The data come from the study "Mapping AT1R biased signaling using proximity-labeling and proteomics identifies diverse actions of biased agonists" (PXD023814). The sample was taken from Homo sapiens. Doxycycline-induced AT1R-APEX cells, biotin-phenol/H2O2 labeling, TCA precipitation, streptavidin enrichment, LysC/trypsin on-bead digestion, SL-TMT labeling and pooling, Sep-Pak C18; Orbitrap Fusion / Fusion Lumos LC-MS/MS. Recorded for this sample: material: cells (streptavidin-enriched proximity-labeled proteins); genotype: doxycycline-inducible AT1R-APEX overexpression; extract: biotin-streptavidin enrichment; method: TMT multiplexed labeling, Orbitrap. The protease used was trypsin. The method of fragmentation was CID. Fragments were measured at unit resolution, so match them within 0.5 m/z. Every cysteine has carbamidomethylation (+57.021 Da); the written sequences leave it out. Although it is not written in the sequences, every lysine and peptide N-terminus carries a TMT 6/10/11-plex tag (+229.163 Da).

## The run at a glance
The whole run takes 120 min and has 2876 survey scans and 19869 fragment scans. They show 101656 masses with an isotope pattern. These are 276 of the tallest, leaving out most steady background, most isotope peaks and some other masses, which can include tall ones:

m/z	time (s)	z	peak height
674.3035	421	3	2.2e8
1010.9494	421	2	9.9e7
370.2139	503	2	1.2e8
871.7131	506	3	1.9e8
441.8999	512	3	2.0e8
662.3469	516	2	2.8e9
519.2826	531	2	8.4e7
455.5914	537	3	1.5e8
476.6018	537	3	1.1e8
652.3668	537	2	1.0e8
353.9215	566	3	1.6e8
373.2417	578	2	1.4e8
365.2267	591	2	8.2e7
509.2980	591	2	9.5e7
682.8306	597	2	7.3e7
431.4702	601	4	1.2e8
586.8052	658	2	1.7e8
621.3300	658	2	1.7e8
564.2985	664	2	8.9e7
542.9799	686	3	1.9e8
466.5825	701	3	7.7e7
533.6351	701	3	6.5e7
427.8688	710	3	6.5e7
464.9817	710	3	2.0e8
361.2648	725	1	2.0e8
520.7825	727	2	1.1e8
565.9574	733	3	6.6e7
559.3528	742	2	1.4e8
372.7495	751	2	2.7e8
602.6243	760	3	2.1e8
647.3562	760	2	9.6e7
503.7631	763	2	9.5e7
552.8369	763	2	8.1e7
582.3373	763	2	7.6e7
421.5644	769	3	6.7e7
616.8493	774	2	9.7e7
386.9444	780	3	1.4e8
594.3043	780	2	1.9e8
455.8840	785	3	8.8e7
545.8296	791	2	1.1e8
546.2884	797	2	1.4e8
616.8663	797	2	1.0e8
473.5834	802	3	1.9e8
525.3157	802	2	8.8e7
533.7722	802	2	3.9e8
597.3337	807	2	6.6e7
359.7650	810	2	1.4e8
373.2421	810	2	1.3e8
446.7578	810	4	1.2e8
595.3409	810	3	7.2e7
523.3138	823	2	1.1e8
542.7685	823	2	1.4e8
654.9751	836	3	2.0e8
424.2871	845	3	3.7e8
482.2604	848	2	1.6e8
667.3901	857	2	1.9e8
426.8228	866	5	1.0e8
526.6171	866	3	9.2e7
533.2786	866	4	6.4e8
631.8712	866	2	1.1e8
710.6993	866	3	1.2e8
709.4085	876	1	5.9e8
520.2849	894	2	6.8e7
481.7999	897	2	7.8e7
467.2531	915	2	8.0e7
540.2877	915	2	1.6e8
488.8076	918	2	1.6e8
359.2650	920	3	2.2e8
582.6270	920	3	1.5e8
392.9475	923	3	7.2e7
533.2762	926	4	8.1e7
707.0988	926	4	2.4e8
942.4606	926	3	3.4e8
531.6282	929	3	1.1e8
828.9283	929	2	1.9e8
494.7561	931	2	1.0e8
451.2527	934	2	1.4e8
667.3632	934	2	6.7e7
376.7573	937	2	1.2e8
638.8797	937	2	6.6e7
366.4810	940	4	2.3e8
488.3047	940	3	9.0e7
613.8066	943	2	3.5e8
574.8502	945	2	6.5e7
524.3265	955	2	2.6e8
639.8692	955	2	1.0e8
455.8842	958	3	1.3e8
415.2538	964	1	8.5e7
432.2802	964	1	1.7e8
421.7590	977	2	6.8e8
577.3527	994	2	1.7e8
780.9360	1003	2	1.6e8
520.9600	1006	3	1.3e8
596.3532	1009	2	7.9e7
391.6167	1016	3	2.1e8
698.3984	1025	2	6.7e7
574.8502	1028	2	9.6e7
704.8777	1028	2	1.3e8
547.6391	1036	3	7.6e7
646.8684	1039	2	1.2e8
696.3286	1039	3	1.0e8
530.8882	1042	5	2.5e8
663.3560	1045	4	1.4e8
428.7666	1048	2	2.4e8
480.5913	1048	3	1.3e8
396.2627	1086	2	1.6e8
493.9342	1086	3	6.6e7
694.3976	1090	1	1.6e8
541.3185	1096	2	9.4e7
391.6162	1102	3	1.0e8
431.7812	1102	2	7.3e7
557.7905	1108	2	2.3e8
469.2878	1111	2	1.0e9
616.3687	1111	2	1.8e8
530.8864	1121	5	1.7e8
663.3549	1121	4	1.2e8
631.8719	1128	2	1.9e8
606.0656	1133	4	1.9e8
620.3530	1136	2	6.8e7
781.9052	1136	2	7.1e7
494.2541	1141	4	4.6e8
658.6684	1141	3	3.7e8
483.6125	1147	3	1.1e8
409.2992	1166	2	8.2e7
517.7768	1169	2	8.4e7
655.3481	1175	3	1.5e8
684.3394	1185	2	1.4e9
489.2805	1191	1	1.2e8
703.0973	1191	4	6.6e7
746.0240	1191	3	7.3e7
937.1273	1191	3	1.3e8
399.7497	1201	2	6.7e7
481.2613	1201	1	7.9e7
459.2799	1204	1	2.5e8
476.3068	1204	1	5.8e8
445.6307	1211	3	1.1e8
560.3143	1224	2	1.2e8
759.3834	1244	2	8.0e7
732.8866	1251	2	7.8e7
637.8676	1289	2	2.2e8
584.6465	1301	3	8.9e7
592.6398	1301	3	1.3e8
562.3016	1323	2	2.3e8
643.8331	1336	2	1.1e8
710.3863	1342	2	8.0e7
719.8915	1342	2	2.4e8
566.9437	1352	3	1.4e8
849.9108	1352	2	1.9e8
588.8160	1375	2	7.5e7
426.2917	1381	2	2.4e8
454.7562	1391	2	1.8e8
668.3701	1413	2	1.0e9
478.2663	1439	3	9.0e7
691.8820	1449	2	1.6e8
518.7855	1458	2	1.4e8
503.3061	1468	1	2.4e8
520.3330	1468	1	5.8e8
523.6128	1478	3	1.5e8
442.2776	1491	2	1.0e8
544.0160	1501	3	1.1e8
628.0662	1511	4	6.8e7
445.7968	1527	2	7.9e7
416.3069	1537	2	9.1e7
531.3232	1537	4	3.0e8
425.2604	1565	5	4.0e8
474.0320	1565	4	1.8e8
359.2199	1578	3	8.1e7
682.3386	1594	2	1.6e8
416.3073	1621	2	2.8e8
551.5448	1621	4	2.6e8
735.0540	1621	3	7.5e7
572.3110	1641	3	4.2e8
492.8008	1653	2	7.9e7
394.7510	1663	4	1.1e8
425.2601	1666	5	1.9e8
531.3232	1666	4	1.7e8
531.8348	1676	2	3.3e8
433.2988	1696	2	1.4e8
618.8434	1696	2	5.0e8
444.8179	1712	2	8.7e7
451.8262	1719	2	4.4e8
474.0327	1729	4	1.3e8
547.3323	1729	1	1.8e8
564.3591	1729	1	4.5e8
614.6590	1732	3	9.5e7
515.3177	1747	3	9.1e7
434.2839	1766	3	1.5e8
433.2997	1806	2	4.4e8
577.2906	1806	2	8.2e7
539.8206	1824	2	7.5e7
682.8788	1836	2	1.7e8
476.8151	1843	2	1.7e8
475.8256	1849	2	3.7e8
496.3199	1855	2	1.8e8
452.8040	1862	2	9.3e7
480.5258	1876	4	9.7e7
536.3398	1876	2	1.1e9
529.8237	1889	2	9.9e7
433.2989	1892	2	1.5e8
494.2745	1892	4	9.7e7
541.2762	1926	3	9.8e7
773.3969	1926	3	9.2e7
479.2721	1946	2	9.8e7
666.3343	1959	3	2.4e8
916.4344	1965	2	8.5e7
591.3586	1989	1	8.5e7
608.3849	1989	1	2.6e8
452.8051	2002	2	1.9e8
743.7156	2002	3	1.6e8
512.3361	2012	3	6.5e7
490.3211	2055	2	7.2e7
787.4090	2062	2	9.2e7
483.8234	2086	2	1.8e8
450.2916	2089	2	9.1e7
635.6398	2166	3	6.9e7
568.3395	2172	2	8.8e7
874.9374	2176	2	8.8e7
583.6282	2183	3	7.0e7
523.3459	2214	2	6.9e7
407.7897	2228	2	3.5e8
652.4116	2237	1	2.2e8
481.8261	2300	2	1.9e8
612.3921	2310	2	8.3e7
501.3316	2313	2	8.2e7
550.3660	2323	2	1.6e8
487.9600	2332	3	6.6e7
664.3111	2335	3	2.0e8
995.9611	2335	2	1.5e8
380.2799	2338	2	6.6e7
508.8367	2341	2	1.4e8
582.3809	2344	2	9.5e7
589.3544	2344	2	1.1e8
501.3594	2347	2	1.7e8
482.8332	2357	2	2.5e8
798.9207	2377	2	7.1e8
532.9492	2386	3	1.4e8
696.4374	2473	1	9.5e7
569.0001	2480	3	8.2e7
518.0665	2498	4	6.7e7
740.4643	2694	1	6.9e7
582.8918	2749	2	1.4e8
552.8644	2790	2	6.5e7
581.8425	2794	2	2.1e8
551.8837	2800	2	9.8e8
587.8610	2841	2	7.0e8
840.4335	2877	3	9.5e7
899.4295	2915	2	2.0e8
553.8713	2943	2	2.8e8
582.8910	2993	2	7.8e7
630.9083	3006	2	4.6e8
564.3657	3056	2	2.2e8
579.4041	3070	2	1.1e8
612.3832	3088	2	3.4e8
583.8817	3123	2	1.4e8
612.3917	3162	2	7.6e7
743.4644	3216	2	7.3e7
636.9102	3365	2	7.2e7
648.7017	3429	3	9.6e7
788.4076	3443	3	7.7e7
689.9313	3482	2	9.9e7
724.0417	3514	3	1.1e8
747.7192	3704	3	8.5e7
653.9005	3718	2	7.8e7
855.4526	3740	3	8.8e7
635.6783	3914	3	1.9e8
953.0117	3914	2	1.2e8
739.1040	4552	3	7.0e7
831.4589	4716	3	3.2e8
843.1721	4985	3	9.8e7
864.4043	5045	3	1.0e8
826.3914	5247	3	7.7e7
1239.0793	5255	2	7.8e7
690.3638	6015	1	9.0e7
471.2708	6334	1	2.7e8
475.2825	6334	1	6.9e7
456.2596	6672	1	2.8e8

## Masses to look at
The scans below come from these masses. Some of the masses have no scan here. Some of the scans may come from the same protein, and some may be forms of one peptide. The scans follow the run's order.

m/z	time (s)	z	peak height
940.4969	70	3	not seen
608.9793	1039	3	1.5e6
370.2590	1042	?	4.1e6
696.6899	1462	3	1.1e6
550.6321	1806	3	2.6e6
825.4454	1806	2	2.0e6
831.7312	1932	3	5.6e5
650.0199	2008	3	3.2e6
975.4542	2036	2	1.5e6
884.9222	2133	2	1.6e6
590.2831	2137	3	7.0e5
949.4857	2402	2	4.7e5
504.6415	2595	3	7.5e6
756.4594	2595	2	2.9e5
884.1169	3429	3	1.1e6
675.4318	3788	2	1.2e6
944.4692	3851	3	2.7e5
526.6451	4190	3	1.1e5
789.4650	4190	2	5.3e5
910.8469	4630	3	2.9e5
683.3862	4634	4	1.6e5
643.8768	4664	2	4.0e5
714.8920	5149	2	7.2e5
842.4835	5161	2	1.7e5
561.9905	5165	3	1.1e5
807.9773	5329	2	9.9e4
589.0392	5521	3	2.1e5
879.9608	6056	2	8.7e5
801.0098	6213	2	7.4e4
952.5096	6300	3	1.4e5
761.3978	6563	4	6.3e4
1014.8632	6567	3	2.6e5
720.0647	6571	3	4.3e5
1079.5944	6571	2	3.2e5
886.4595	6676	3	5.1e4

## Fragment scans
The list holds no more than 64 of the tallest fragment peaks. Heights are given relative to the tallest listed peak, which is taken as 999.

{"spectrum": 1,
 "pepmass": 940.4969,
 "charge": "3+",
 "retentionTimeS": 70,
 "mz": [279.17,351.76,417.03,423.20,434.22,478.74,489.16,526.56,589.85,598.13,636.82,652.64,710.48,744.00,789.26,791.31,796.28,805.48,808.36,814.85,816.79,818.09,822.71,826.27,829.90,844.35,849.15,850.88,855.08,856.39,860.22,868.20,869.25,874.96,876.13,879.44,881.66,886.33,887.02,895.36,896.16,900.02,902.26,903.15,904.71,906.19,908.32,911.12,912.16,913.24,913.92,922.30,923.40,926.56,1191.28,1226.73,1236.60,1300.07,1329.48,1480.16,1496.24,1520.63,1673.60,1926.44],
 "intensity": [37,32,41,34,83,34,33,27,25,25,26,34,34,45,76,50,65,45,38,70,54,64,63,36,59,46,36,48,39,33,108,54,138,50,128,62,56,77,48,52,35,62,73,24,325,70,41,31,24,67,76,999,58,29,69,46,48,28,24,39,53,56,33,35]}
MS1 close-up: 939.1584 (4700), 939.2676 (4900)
Peak annotations: no ion series assigned
Putative IDs: not identified

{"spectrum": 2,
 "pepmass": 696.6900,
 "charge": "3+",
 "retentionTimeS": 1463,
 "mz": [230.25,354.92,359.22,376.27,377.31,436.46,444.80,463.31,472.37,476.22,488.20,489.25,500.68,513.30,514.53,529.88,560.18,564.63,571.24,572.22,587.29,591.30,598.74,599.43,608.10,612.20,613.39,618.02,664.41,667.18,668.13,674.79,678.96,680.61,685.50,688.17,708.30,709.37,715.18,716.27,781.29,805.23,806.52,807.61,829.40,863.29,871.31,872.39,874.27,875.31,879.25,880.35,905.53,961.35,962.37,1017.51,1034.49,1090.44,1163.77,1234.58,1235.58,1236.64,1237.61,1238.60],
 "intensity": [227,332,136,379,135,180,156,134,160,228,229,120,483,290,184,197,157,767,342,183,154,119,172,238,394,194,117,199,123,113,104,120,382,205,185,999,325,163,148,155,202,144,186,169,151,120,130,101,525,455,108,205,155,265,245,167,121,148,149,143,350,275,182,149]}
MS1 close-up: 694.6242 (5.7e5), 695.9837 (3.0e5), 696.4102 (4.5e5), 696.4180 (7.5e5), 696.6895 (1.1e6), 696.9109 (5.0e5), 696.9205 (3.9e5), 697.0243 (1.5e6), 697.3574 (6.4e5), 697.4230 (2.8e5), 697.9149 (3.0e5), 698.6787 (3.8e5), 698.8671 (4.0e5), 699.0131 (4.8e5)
Peak annotations: b7++ (564.63); y8 (874.27); b6++ or y13-H2O+++ (500.68); b8++ (608.10); b3 (571.24); b4++ (354.92); b4 (708.30); y9 (961.35); y4 (476.22); b8-H2O++ (598.74); b4 isotope (709.37); b1 (359.22); b5 (871.31); y5 (591.30)
Putative IDs:
1. ELVHYQQSPGEDTSLR [90%]

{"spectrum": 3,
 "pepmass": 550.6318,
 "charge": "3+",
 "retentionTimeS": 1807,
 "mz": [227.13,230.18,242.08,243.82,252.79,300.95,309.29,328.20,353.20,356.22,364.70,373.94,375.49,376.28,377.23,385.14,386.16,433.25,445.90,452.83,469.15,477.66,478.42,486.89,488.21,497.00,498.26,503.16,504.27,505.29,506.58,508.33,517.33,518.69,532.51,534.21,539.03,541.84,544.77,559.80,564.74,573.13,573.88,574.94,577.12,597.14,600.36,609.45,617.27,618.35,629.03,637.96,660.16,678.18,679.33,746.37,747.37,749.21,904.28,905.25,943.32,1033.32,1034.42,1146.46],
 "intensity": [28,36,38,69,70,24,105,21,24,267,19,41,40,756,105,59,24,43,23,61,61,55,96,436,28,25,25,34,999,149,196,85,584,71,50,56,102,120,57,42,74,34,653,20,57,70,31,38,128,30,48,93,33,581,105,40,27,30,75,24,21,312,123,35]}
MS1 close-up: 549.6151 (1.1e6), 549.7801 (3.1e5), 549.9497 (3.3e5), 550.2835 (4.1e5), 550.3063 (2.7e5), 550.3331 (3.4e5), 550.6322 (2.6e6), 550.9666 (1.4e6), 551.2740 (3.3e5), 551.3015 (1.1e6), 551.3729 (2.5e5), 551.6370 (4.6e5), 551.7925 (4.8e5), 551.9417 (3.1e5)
Peak annotations: y2 (504.27); y1 (376.28); b8++ (573.88); b7++ (517.33); b4 (678.18); y6++ (486.89); b7 (1033.32); y2 isotope (505.29); y3 (617.27); b7 isotope (1034.42); y3++ (309.29); b4 isotope (679.33); y1 isotope (377.23); b9++ (637.96); b7-H2O++ (508.33); b6 (904.28); b3 (577.12); y4 (746.37); b8 (1146.46); b4-H2O (660.16); y3 isotope (618.35); b6 isotope (905.25)
Putative IDs:
1. SEMTPEELQK [99%]

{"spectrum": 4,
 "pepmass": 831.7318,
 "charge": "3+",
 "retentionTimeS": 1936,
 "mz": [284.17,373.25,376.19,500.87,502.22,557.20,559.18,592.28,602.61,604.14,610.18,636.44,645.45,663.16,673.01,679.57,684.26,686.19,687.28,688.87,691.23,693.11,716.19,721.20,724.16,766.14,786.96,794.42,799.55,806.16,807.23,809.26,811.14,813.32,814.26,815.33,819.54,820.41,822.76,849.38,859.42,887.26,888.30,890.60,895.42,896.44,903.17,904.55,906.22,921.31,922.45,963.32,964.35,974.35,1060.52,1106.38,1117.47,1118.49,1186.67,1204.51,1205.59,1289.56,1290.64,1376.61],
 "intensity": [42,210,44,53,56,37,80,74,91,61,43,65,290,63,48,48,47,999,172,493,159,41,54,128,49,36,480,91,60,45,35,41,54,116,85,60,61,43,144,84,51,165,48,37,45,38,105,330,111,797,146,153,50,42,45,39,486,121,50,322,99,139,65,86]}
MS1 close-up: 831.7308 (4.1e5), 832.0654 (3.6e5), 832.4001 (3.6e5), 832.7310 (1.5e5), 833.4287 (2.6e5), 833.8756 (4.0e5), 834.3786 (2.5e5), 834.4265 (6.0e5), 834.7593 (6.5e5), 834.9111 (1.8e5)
Peak annotations: y6 (686.19); b6 (921.31); y13++ (688.87); b8 (1117.47); y15++ (786.96); b15++ (904.55); b9 (1204.51); y12++ (645.45); y3 (373.25); y6 isotope (687.28); y17++ (887.26); y9 (963.32); b6 isotope (922.45); b14++ (822.76); y12 (1289.56); b4 (721.20); b8 isotope (1118.49); y8 (906.22); b9 isotope (1205.59); b13++ (794.42); y13 (1376.61); y7 (849.38); b8++ (559.18); b3 (592.28); y12 isotope (1290.64); y4 (502.22); y9 isotope (964.35); b15-H2O++ (895.42)
Putative IDs:
1. SCDELSPVSPTQGGYPSEPTR [99%]

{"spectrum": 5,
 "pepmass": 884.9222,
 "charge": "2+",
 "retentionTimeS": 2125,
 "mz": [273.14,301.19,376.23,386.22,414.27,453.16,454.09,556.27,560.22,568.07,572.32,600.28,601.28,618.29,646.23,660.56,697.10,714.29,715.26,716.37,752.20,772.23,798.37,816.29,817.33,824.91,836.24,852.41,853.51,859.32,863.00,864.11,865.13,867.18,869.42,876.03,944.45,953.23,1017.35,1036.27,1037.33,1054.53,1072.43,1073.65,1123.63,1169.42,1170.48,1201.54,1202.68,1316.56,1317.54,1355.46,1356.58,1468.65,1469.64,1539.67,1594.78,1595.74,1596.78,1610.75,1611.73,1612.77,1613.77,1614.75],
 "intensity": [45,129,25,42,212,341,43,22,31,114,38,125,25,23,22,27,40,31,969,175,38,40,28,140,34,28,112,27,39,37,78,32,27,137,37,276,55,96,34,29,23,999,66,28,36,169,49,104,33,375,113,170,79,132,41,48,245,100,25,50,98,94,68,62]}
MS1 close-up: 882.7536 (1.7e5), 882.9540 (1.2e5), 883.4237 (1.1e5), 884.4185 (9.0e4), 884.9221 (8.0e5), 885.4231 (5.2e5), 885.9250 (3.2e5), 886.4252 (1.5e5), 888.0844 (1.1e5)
Peak annotations: y9 or b8-H2O (1054.53); b4 (715.26); b10 (1316.56); y3 (453.16); parent-H2O++ (876.03); b12 (1594.78); b2 (414.27); b4 isotope (716.37); y11 (1355.46); y10 (1169.42); b5 (816.29); y12 (1468.65); b1 (301.19); b3 (600.28); y4 (568.07); b10 isotope (1317.54); b9 (1201.54); b12 isotope (1595.74); y8 (953.23); y11 isotope (1356.58); b8 (1072.43); b7 (944.45); y10 isotope (1170.48); y3 isotope (454.09); a2 (386.22); y12 isotope (1469.64); y5 (697.10); a3 (572.32); b6-H2O (869.42); b5 isotope (817.33); b9 isotope (1202.68); b5-H2O (798.37); b3 isotope (601.28)
Putative IDs:
1. ALWDTAGQEDYDR [99%]

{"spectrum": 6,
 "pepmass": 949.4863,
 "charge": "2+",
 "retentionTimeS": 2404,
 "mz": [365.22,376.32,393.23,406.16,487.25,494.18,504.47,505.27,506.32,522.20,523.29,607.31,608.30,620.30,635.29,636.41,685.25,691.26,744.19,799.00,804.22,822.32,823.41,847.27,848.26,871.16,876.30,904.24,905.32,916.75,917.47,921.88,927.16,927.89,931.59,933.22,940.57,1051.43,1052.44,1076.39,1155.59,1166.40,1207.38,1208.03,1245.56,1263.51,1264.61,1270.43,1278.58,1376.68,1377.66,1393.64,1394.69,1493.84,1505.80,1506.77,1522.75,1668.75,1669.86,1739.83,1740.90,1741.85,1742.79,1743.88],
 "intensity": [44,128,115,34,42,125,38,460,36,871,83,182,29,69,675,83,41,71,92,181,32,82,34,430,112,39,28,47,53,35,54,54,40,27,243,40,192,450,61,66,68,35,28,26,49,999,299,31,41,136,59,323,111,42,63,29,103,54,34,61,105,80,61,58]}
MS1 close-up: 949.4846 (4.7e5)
Peak annotations: y9 (1263.51); b2 (522.20); b3 (635.29); y2 (505.27); y7 (1051.43); b5 (847.27); b10 (1393.64); y9 isotope (1264.61); parent-H2O++ (940.57); a3 (607.31); y10 (1376.68); y1 (376.32); a2 (494.18); b1 (393.23); b5 isotope (848.26); b10 isotope (1394.69); b11 (1522.75); b3 isotope (636.41); b2 isotope (523.29); y5 (822.32); y4 (691.26); y3 (620.30); b7 (1076.39); y7 isotope (1052.44); y10 isotope (1377.66); y9-H2O (1245.56); a1 (365.22); y2-H2O (487.25); b9 (1278.58); y2 isotope (506.32); y8 (1166.40); y5 isotope (823.41)
Putative IDs:
1. YEIPDTQMADEK [99%]

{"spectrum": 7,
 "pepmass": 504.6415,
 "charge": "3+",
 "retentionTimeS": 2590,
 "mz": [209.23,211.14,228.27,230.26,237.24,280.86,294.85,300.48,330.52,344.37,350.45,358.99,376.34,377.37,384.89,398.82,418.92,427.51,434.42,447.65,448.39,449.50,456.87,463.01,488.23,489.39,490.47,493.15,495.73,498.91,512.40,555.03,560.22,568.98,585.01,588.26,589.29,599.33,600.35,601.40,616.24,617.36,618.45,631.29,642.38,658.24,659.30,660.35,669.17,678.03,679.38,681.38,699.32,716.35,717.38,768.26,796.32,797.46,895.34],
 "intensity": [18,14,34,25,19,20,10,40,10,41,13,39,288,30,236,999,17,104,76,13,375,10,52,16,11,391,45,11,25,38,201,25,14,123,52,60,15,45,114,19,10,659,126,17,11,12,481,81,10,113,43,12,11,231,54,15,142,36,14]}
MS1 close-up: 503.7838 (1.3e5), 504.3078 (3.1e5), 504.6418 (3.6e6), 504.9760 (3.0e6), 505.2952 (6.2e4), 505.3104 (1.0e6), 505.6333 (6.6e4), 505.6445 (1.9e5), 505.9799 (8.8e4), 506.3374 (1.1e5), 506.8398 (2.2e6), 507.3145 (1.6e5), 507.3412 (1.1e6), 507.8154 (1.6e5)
Peak annotations: b5++ (398.82); y3 (617.36); b4 (659.30); y2 (489.39); b6++ (448.39); y1 (376.34); y4 (716.35); b7++ (512.40); b5 (796.32); y3 isotope (618.45); b8++ (568.98); y3-NH3 (600.35); y5++ (427.51); b4 isotope (660.35); b3 (588.26); y4 isotope (717.38); y8++ (585.01); y3-H2O (599.33); y2 isotope (490.47); b5 isotope (797.46); y1 isotope (377.37); y3-NH3 isotope (601.40); b3 isotope (589.29)
Putative IDs:
1. NPFAHVQLK [99%]

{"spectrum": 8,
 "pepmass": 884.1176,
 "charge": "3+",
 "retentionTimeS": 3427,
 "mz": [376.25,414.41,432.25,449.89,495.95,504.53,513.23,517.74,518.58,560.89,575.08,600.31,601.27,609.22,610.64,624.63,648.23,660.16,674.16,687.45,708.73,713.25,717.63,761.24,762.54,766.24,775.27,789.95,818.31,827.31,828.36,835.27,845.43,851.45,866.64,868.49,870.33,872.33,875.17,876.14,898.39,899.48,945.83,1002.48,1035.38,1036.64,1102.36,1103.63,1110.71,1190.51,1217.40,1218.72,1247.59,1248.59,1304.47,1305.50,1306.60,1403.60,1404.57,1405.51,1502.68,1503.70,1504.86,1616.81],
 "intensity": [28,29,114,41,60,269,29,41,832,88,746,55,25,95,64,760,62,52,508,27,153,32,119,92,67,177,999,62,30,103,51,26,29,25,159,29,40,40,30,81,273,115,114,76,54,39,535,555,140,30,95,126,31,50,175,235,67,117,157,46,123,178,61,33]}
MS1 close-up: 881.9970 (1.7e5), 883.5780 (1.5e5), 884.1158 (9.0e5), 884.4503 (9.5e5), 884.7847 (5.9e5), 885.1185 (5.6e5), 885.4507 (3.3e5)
Peak annotations: b12++ (775.27); b7++ (518.58); b9++ (624.63); b8++ (575.08); y9 (1102.36); b10++ (674.16); b6 (898.39); b12-H2O++ or b12-NH3++ (766.24); y11 (1304.47); b11-H2O++ or b11-NH3++ (708.73); y13 (1502.68); b11++ (717.63); y12 (1403.60); b6 isotope (899.48); b15++ (945.83); y3 (432.25); b5 (827.31); y10 (1217.40); y10++ (609.22); y6 (761.24); y7 (876.14); y5 (648.23); b3 (600.31); b7 (1035.38); b5 isotope (828.36); b4 (713.25); b9 (1247.59); b3 isotope (601.27)
Putative IDs:
1. LQELNAHIVVSDPEDITDCPR [99%]

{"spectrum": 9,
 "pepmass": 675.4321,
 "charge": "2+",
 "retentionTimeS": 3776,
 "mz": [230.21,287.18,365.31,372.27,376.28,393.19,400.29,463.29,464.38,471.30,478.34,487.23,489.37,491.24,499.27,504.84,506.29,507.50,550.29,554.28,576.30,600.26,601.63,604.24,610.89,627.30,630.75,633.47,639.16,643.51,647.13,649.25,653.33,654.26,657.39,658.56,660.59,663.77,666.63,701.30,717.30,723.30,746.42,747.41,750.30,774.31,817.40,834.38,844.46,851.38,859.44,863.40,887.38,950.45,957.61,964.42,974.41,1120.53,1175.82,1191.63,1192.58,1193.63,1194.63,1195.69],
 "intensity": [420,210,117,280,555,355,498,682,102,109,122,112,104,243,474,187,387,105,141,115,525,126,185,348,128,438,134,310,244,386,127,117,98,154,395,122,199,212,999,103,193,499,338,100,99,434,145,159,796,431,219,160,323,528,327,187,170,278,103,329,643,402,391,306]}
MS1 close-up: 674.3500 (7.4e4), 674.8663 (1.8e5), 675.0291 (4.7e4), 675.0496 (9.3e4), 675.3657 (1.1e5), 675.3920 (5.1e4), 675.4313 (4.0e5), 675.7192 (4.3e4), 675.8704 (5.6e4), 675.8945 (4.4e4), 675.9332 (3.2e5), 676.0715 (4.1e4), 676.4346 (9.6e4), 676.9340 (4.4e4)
Peak annotations: parent-H2O++ (666.63); a2 (463.29); y1 (376.28); y3 or a3 (576.30); b5 (774.31); b3 (604.24); y5 (746.42); y4 (633.47); b2 (491.24); y6 (859.44); b4 (717.30); b7 (974.41); y2-H2O (471.30); y2 (489.37); y5 isotope (747.41)
Putative IDs:
1. NFILGSLK [99%]

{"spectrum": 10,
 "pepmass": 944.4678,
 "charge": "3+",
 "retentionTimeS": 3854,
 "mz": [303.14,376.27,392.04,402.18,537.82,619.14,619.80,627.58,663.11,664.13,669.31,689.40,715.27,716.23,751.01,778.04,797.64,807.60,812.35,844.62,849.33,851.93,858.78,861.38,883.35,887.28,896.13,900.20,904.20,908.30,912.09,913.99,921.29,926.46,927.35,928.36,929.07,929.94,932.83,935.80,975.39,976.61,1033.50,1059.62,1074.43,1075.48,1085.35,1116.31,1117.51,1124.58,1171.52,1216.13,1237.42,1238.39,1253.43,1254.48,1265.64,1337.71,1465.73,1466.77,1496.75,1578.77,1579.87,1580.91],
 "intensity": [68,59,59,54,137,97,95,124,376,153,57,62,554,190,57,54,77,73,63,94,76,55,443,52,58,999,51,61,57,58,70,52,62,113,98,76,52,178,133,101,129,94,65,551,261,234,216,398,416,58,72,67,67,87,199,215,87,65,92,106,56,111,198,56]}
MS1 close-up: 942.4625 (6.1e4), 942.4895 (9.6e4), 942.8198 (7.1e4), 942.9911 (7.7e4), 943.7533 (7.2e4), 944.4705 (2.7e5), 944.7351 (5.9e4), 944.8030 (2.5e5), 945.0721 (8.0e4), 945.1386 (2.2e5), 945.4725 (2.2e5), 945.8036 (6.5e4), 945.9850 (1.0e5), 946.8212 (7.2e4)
Peak annotations: b14++ (887.28); b5 (715.27); b13++ (858.78); y10 (1116.31); y5 (663.11); b8 (1074.43); b18++ (1085.35); y11 (1253.43); b5 isotope (716.23); y5 isotope (664.13); b8++ (537.82); b7 (975.39); y11++ (627.58); b12 (1578.77); b11 (1465.73); y14++ (797.64); y2 (303.14); b9 (1237.42); b6 (812.35); b2 (402.18); y16++ (929.07)
Putative IDs:
1. GDVVDPYVYVEIHGIPADCAEQR [99%]

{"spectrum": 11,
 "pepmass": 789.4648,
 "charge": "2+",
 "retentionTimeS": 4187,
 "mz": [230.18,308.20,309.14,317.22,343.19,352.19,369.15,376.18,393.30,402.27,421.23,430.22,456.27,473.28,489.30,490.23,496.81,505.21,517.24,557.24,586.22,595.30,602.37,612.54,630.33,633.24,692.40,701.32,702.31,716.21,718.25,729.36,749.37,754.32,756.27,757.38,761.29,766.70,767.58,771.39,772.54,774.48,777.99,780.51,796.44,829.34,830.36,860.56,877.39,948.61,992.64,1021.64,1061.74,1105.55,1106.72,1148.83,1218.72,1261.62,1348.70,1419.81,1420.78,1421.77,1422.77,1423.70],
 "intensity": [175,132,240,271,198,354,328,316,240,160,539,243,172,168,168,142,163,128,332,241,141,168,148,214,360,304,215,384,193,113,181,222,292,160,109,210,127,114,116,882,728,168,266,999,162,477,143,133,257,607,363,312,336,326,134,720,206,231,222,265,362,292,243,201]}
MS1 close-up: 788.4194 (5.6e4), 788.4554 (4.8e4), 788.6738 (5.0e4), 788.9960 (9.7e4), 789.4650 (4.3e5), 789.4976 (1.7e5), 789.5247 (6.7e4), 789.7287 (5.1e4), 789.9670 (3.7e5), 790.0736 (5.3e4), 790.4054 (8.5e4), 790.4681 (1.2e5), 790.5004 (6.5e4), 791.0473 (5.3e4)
Peak annotations: parent-H2O++ (780.51); y10 (1148.83); y8 (948.61); b6 (829.34); b5 (701.32); b7 (992.64); b4 (630.33); y9 (1061.74); b3 (517.24); b8 (1105.55); y6 (749.37); b1 (317.22); y7 (877.39); b2 (430.22); y11 (1261.62); b9 (1218.72); y3-NH3 (343.19); b5 isotope (702.31); y4-NH3 (456.27); a3 (489.30); y4 (473.28); a2 (402.27); a4 (602.37); b6 isotope (830.36); y5 (586.22); b8 isotope (1106.72)
Putative IDs:
1. SISLAQYLINAR [99%]

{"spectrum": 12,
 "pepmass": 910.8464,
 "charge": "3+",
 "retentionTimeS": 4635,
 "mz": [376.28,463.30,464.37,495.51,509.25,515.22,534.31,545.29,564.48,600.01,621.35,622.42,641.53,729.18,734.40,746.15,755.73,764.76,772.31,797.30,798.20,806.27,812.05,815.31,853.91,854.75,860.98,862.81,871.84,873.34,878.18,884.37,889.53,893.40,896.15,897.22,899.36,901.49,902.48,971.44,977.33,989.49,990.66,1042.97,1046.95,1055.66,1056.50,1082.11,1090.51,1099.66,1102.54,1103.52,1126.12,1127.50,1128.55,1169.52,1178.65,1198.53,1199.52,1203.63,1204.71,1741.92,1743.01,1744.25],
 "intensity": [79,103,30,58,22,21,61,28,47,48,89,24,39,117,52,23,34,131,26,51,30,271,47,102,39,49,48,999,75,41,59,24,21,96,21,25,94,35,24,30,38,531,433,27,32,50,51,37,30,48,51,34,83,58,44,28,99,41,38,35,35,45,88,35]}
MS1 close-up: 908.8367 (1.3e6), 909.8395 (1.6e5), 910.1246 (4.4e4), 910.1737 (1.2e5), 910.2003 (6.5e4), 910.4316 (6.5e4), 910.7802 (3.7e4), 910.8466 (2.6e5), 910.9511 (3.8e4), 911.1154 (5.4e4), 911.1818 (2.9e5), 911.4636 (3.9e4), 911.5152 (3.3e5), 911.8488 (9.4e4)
Peak annotations: b15-H2O++ (862.81); y8 (989.49); b14-H2O++ or b14-NH3++ (806.27); b13++ (764.76); b12++ (729.18); y2 (463.30); b14++ (815.31); y4 (621.35); y1 (376.28); y3 (534.31); b8 (1127.50); y5 (734.40); b19++ (1055.66); b15 (1741.92); b8 isotope (1128.55); b9 (1198.53); b9 isotope (1199.52); y10 (1203.63); y2 isotope (464.37); b5 (772.31); y4 isotope (622.42)
Putative IDs:
1. AVQLMQQVASNGATLPSALSASK [99%]

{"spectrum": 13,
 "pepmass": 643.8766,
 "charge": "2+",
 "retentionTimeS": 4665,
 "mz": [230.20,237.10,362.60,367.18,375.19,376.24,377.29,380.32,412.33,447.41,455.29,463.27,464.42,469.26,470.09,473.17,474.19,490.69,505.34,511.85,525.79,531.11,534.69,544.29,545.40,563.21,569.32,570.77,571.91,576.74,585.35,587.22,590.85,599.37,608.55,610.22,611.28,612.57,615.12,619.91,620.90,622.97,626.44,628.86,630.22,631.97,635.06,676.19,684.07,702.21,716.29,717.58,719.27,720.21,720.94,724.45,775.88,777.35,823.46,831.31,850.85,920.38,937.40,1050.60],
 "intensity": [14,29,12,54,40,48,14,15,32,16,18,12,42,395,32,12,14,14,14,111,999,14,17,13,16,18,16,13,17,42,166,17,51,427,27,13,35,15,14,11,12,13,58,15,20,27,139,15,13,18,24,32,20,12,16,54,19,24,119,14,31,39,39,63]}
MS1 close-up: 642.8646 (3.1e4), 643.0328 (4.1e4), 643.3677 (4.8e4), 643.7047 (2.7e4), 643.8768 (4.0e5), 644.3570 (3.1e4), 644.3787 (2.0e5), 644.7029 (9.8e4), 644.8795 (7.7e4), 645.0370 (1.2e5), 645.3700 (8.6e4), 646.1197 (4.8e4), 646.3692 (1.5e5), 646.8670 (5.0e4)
Peak annotations: b7++ (525.79); b8++ (599.37); b6++ (469.26); parent-H2O++ (635.06); y7 or b5 (823.46); b7 (1050.60); b4 (724.45); b1 (367.18); b6 (937.40); b3 (611.28); y2 (237.10)
Putative IDs:
1. HPFLVNLFA [99%]

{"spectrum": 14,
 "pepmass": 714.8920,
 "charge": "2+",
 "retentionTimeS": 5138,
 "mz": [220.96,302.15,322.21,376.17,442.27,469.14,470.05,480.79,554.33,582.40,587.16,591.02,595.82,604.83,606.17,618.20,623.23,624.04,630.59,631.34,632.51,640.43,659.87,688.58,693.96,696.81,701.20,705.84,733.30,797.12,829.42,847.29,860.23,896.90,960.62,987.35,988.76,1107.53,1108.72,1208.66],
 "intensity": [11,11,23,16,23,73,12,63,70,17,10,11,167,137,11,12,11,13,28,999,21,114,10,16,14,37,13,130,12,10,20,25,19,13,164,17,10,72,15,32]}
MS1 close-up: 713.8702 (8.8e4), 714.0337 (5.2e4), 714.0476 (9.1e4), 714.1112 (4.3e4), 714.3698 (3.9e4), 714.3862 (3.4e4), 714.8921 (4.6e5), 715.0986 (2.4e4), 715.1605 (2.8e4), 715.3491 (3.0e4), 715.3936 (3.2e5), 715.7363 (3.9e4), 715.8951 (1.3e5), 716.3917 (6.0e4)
Peak annotations: b6 (960.62); parent-H2O++ (705.84); y4 (469.14); b7 (1107.53); b8 (1208.66); b5 (847.29); y3 (322.21); b2 (442.27); b7 isotope (1108.72); y4 isotope (470.05)
Putative IDs:
1. LVYQNIFTAM [99%]

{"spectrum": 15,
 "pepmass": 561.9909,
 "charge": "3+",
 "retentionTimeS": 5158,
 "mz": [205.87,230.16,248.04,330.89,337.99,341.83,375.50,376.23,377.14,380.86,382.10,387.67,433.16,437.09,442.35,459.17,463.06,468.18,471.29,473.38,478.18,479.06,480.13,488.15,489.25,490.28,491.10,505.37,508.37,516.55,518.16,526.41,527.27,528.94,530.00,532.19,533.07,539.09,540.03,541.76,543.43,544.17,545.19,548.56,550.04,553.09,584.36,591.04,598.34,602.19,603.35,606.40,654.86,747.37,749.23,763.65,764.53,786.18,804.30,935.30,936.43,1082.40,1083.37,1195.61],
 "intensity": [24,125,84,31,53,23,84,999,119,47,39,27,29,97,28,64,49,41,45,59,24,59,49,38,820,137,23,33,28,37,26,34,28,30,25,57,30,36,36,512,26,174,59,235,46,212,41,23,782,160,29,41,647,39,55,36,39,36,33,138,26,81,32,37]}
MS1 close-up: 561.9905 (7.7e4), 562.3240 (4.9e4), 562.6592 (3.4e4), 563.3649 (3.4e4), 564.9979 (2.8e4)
Peak annotations: y1 (376.23); y2 (489.25); b8++ or y8++ (598.34); b9++ (654.86); b7++ (541.76); y3 (602.19); b6 (935.30); y1 isotope (377.14); y4++ (375.50); b7 (1082.40); y2-H2O (471.29); y3-H2O (584.36); b6++ (468.18); b8 (1195.61); b5 (804.30); b7 isotope (1083.37); y3 isotope (603.35); b6 isotope (936.43)
Putative IDs:
1. MENLSMFLIK [99%]

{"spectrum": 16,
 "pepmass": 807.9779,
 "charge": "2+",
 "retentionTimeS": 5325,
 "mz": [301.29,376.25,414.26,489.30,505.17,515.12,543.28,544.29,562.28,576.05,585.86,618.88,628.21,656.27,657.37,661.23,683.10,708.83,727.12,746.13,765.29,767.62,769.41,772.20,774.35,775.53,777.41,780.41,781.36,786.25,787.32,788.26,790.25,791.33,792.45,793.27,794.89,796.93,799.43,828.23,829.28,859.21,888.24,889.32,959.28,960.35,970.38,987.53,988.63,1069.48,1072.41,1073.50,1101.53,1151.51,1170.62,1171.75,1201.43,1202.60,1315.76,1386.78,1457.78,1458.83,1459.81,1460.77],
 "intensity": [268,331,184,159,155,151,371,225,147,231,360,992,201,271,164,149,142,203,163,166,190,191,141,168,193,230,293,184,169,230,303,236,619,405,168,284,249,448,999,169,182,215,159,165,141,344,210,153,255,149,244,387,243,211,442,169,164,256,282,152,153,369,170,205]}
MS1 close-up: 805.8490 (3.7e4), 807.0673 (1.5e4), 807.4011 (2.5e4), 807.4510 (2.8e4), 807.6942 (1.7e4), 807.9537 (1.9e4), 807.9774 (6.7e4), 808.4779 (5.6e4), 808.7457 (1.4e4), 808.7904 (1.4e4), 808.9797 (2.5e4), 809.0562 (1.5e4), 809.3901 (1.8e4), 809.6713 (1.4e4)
Peak annotations: b3 (543.28); b5 (787.32); b4 (656.27); b1 (301.29); y10 (1072.41); y6 or a4 (628.21); b2 (414.26); y8 (828.23); y11 (1201.43); y7 (727.12); b6 (888.24); b7 (987.53); y5 (515.12); b5-H2O (769.41); y9 (959.28)
Putative IDs:
1. ALELMTVLVGSPR [99%]

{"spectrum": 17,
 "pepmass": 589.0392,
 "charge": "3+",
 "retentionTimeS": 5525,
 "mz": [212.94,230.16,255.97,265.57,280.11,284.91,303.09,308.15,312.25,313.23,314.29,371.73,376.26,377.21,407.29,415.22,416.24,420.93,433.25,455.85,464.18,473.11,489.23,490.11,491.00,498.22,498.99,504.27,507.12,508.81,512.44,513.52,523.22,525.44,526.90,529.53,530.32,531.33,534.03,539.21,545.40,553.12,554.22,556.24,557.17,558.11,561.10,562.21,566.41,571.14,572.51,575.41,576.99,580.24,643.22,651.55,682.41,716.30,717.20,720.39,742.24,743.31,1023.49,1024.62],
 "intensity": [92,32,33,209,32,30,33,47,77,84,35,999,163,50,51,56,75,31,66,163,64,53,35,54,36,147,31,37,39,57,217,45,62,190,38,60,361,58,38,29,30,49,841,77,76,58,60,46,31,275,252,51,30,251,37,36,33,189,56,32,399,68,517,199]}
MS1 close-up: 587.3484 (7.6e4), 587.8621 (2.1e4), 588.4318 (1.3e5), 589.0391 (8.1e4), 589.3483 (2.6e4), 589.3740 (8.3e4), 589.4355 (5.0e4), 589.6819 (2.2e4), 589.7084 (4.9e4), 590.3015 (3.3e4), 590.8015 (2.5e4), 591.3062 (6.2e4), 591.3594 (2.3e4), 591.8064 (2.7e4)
Peak annotations: y5++ (371.73); b7 (1023.49); y5 (742.24); y3 (530.32); b7++ (512.44); y3++ (265.57); b7 isotope (1024.62); y8++ (525.44); b4 (716.30); y1 (376.26); b6++ (455.85); y5 isotope (743.31); y2 (433.25); y3 isotope (531.33); b4 isotope (717.20); y1 isotope (377.21)
Putative IDs:
1. IIIFPPIPDPGK [99%]

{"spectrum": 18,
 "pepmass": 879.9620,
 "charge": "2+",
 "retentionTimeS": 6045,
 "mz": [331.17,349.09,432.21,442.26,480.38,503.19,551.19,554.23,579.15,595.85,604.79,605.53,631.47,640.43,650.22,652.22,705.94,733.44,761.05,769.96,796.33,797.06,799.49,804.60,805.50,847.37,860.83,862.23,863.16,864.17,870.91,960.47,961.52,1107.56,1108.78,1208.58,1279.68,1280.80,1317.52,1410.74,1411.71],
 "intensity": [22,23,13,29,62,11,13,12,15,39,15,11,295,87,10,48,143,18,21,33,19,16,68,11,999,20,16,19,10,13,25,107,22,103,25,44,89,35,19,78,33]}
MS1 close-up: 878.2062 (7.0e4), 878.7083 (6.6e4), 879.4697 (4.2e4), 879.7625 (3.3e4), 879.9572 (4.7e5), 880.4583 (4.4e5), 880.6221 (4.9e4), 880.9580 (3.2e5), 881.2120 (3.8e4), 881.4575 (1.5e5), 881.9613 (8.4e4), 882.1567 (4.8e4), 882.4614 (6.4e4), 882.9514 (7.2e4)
Relative to scan 14, this peptide measures about 330.14 Da heavier. The peaks in common include scan 14's b2, b6, b7 and b8. Moved by the same mass: that scan's y3 to 652.22 (y6 here), y4 to 799.49 (y7 here).
Peak annotations: b6 (960.47); b7 (1107.56); b9 (1279.68); b10 (1410.74); y7 (799.49); y6 (652.22); b8 (1208.58); b9 isotope (1280.80); b10 isotope (1411.71); b2 (442.26); parent-H2O++ (870.91); y3 (349.09); y3-H2O (331.17); b6 isotope (961.52); y5 (551.19)
Putative IDs:
1. LVYQNIFTAMQAM [99%]

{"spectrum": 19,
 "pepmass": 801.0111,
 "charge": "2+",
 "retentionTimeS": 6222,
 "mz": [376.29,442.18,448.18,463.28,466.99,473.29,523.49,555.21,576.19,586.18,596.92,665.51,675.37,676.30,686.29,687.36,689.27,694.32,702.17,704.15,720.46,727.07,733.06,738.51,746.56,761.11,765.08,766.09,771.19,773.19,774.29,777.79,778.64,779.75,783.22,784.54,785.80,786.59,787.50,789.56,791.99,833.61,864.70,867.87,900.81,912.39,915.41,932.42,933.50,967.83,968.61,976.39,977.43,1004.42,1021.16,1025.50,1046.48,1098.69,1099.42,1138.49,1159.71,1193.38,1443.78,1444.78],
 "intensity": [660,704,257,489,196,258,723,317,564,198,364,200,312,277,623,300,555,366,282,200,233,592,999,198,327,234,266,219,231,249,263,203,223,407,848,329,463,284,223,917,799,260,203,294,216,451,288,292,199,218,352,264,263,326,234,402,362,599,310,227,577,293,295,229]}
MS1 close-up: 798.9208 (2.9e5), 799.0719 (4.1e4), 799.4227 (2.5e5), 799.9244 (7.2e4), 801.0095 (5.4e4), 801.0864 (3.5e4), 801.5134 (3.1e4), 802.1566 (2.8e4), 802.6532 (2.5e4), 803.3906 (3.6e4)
Peak annotations: parent-H2O++ (791.99); b2 (442.18); y1 (376.29); b4 (686.29); y8 (1159.71); y3 (576.19); y4 (689.27); y2 (463.28); b6 (912.39); b7 (1025.50); y7 (1046.48); b3 (555.21); b4 isotope (687.36); y6 (915.41); b8 (1138.49)
Putative IDs:
1. PDIMIILLSK [99%]

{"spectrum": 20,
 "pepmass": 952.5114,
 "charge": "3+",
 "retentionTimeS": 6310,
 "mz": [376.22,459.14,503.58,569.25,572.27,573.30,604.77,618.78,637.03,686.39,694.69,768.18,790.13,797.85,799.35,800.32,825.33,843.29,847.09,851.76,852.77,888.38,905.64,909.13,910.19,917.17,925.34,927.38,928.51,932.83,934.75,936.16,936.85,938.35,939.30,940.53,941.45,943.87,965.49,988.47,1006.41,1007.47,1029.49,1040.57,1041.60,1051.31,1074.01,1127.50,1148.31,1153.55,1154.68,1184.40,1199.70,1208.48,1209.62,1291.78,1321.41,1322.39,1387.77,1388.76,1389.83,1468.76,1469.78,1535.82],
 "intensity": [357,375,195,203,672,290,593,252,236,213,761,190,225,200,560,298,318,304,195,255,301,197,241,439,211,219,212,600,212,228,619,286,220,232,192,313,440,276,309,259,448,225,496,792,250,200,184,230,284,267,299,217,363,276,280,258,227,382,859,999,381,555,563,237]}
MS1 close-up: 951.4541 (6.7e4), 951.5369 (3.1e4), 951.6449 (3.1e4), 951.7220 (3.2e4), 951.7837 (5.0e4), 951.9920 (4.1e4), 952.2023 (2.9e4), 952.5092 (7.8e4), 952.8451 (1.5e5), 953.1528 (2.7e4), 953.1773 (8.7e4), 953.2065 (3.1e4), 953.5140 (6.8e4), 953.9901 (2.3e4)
Peak annotations: y11 (1387.77); y8 (1040.57); y11++ (694.69); b3 (572.27); y7 (927.38); b11 isotope (1469.78); y6 (799.35); b11 (1468.76); b16++ (1029.49); b7 (1006.41); b2 (459.14); b6-H2O (825.33); b15++ (965.49); b6 (843.29); y6 isotope (800.32); b3 isotope (573.30); b9 (1208.48); y9 (1153.55); b7-H2O (988.47); b13++ (851.76); y8 isotope (1041.60); b18++ (1127.50); b7 isotope (1007.47); y15++ (925.34); y7 isotope (928.51); y12++ (768.18)
Putative IDs:
1. NDIPSSYMALFPHLLQPVLWER [99%]

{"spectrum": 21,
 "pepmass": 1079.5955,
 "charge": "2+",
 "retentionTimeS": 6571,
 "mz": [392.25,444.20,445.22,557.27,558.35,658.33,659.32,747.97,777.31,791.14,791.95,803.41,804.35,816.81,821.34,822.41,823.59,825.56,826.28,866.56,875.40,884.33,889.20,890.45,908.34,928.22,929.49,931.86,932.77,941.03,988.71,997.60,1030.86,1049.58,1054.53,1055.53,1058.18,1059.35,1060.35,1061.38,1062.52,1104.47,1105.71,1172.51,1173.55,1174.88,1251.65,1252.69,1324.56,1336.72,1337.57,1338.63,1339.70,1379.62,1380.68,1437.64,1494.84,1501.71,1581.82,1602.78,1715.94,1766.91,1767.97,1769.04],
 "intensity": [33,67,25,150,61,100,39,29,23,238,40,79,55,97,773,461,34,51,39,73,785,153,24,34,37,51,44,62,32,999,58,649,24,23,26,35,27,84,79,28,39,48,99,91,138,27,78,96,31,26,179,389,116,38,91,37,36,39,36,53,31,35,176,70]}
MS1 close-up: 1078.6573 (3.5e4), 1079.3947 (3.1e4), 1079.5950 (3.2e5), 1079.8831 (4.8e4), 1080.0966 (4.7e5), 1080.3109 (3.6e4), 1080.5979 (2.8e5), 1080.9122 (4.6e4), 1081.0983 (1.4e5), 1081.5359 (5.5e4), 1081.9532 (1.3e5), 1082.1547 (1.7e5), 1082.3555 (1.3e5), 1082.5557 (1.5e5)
Peak annotations: b5 (821.34); b5 isotope (822.41); y11 (1337.57); b3 (557.27); b4 (658.33); b5-H2O (803.41); b8 (1251.65); b2 (444.20); b3 isotope (558.35); b7 (1104.47); b4 isotope (659.32); b9 (1379.62); b13 (1766.91); y3 (392.25); y9 (1054.53); b2 isotope (445.22)
Putative IDs:
1. TIITYPWFQNSSVILF [99%]

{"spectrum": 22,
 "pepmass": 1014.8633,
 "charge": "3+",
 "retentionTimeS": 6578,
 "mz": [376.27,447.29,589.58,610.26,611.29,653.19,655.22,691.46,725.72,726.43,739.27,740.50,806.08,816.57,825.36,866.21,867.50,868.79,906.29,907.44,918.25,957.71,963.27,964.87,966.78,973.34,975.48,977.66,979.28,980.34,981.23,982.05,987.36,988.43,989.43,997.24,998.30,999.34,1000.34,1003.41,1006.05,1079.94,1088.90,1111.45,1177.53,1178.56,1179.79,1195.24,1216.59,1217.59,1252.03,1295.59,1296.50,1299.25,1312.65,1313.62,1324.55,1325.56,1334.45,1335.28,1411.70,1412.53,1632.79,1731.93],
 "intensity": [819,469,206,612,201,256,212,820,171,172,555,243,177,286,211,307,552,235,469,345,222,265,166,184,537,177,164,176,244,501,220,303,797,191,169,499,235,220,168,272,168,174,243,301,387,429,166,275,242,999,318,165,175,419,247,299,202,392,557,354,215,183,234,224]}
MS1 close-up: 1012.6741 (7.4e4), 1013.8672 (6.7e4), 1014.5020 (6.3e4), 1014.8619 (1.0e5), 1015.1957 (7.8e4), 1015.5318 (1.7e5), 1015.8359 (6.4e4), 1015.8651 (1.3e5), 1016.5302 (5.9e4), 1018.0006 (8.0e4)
Peak annotations: b20++ (1217.59); y1 (376.27); y3 (610.26); b22++ (1334.45); y4 (739.27); y5 (867.50); b16++ (966.78); y6 (980.34); y2 (447.29); b6 (906.29); b9 (1177.53); b6 isotope (907.44); b14++ (866.21); y7 (1111.45); y12++ or b13++ (816.57); b3 (653.19); y9 (1312.65); b18++ (1088.90); y6 isotope (981.23); y10 or b11 (1411.70); b10 (1324.55); y3 isotope (611.29); b12-H2O++ (725.72); y9-NH3 (1295.59)
Putative IDs:
1. FFEGPVTGIFSGYVNSMLQEYAK [99%]

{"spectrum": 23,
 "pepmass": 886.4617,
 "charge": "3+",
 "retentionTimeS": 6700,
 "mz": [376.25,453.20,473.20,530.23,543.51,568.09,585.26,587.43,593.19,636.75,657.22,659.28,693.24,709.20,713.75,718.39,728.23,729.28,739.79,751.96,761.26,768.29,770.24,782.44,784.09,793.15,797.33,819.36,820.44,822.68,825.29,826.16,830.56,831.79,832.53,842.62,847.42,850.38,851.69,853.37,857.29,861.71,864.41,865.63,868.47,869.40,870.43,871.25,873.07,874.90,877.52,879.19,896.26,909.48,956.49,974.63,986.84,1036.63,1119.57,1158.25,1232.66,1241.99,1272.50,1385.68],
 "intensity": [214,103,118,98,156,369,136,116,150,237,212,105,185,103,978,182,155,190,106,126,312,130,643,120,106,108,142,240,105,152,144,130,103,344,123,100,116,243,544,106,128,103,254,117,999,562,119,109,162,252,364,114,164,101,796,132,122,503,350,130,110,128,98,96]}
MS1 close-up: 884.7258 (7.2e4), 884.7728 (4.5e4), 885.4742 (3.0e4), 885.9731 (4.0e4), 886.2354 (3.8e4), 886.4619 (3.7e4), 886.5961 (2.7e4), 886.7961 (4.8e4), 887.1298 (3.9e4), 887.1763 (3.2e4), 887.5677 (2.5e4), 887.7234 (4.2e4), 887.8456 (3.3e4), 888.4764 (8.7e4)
Peak annotations: y4 (568.09); b12++ (831.79); b5 (819.36); y11++ or b10++ (693.24); b4 (718.39); y7 (896.26); y6 (768.29); b19++ (1241.99); b3 (587.43); b5 isotope (820.44); y3 (453.20); y10 or b9 (1272.50); b10 or y11 (1385.68)
Putative IDs:
1. FPLMTPQDLINYVQTVDFMR [90%]

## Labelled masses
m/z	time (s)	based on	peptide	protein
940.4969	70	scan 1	no label	-
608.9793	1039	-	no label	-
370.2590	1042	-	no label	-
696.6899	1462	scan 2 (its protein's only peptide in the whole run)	ELVHYQQSPGEDTSLR	MYO5B (rests on one peptide)
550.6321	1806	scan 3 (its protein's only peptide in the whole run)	SEMTPEELQK	SNRPD2 (rests on one peptide)
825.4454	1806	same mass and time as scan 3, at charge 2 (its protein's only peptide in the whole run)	SEMTPEELQK	SNRPD2 (rests on one peptide)
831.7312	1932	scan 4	SCDELSPVSPTQGGYPSEPTR	TANC2
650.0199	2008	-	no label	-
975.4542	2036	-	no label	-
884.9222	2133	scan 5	ALWDTAGQEDYDR	RHOA (or a close relative)
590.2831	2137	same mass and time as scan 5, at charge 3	ALWDTAGQEDYDR	RHOA (or a close relative)
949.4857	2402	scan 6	YEIPDTQMADEK	ASIC1
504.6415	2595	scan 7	NPFAHVQLK	BAIAP2
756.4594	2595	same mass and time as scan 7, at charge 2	NPFAHVQLK	BAIAP2
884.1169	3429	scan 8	LQELNAHIVVSDPEDITDCPR	PKN2
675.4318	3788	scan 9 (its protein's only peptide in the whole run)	NFILGSLK	CRYBG3 (rests on one peptide)
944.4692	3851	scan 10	GDVVDPYVYVEIHGIPADCAEQR	PLCL2
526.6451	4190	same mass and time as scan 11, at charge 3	SISLAQYLINAR	PCBP1
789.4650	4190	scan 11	SISLAQYLINAR	PCBP1
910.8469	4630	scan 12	AVQLMQQVASNGATLPSALSASK	BAIAP2
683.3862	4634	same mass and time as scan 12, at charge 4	AVQLMQQVASNGATLPSALSASK	BAIAP2
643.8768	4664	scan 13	HPFLVNLFA	PKN2
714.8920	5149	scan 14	LVYQNIFTAM	GNA11 (or a close relative)
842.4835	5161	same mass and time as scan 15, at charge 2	MENLSMFLIK	TANC2
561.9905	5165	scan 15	MENLSMFLIK	TANC2
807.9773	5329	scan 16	ALELMTVLVGSPR	GALK1
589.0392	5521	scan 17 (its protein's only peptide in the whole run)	IIIFPPIPDPGK	IL13RA1 (rests on one peptide)
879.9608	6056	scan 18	LVYQNIFTAMQAM	GNA11 (or a close relative)
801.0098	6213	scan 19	PDIMIILLSK	TANC2
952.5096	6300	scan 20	NDIPSSYMALFPHLLQPVLWER	CSE1L
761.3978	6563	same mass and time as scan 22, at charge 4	FFEGPVTGIFSGYVNSMLQEYAK	CSE1L
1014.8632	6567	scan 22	FFEGPVTGIFSGYVNSMLQEYAK	CSE1L
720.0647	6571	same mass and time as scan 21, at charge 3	TIITYPWFQNSSVILF	GNA11 (or a close relative)
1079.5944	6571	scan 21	TIITYPWFQNSSVILF	GNA11 (or a close relative)
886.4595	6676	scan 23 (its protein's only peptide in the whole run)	FPLMTPQDLINYVQTVDFMR	KLHL9 (rests on one peptide)

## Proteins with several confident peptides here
- Scans 4, 15 and 19: 3 peptides of Protein TANC2 (TANC2, Q9HCD6). These scans cover residues 745-754, 1237-1246 and 1819-1839 of its 1990 residues.
- Scans 7 and 12: 2 peptides of BAR/IMD domain-containing adapter protein 2 (BAIAP2, Q9UQB8). These scans cover residues 240-262 and 513-521 of its 552 residues.
- Scans 8 and 13: 2 peptides of Serine/threonine-protein kinase N2 (PKN2, Q16513). These scans cover residues 100-120 and 717-725 of its 984 residues.
- Scans 14, 18 and 21: 3 peptides of Guanine nucleotide-binding protein subunit alpha-11 (GNA11, P29992). These scans cover residues 78-90 and 257-272 of its 359 residues. Each could also come from a close relative.
- Scans 20 and 22: 2 peptides of Exportin-2 (CSE1L, P55060). These scans cover residues 396-418 and 676-697 of its 971 residues.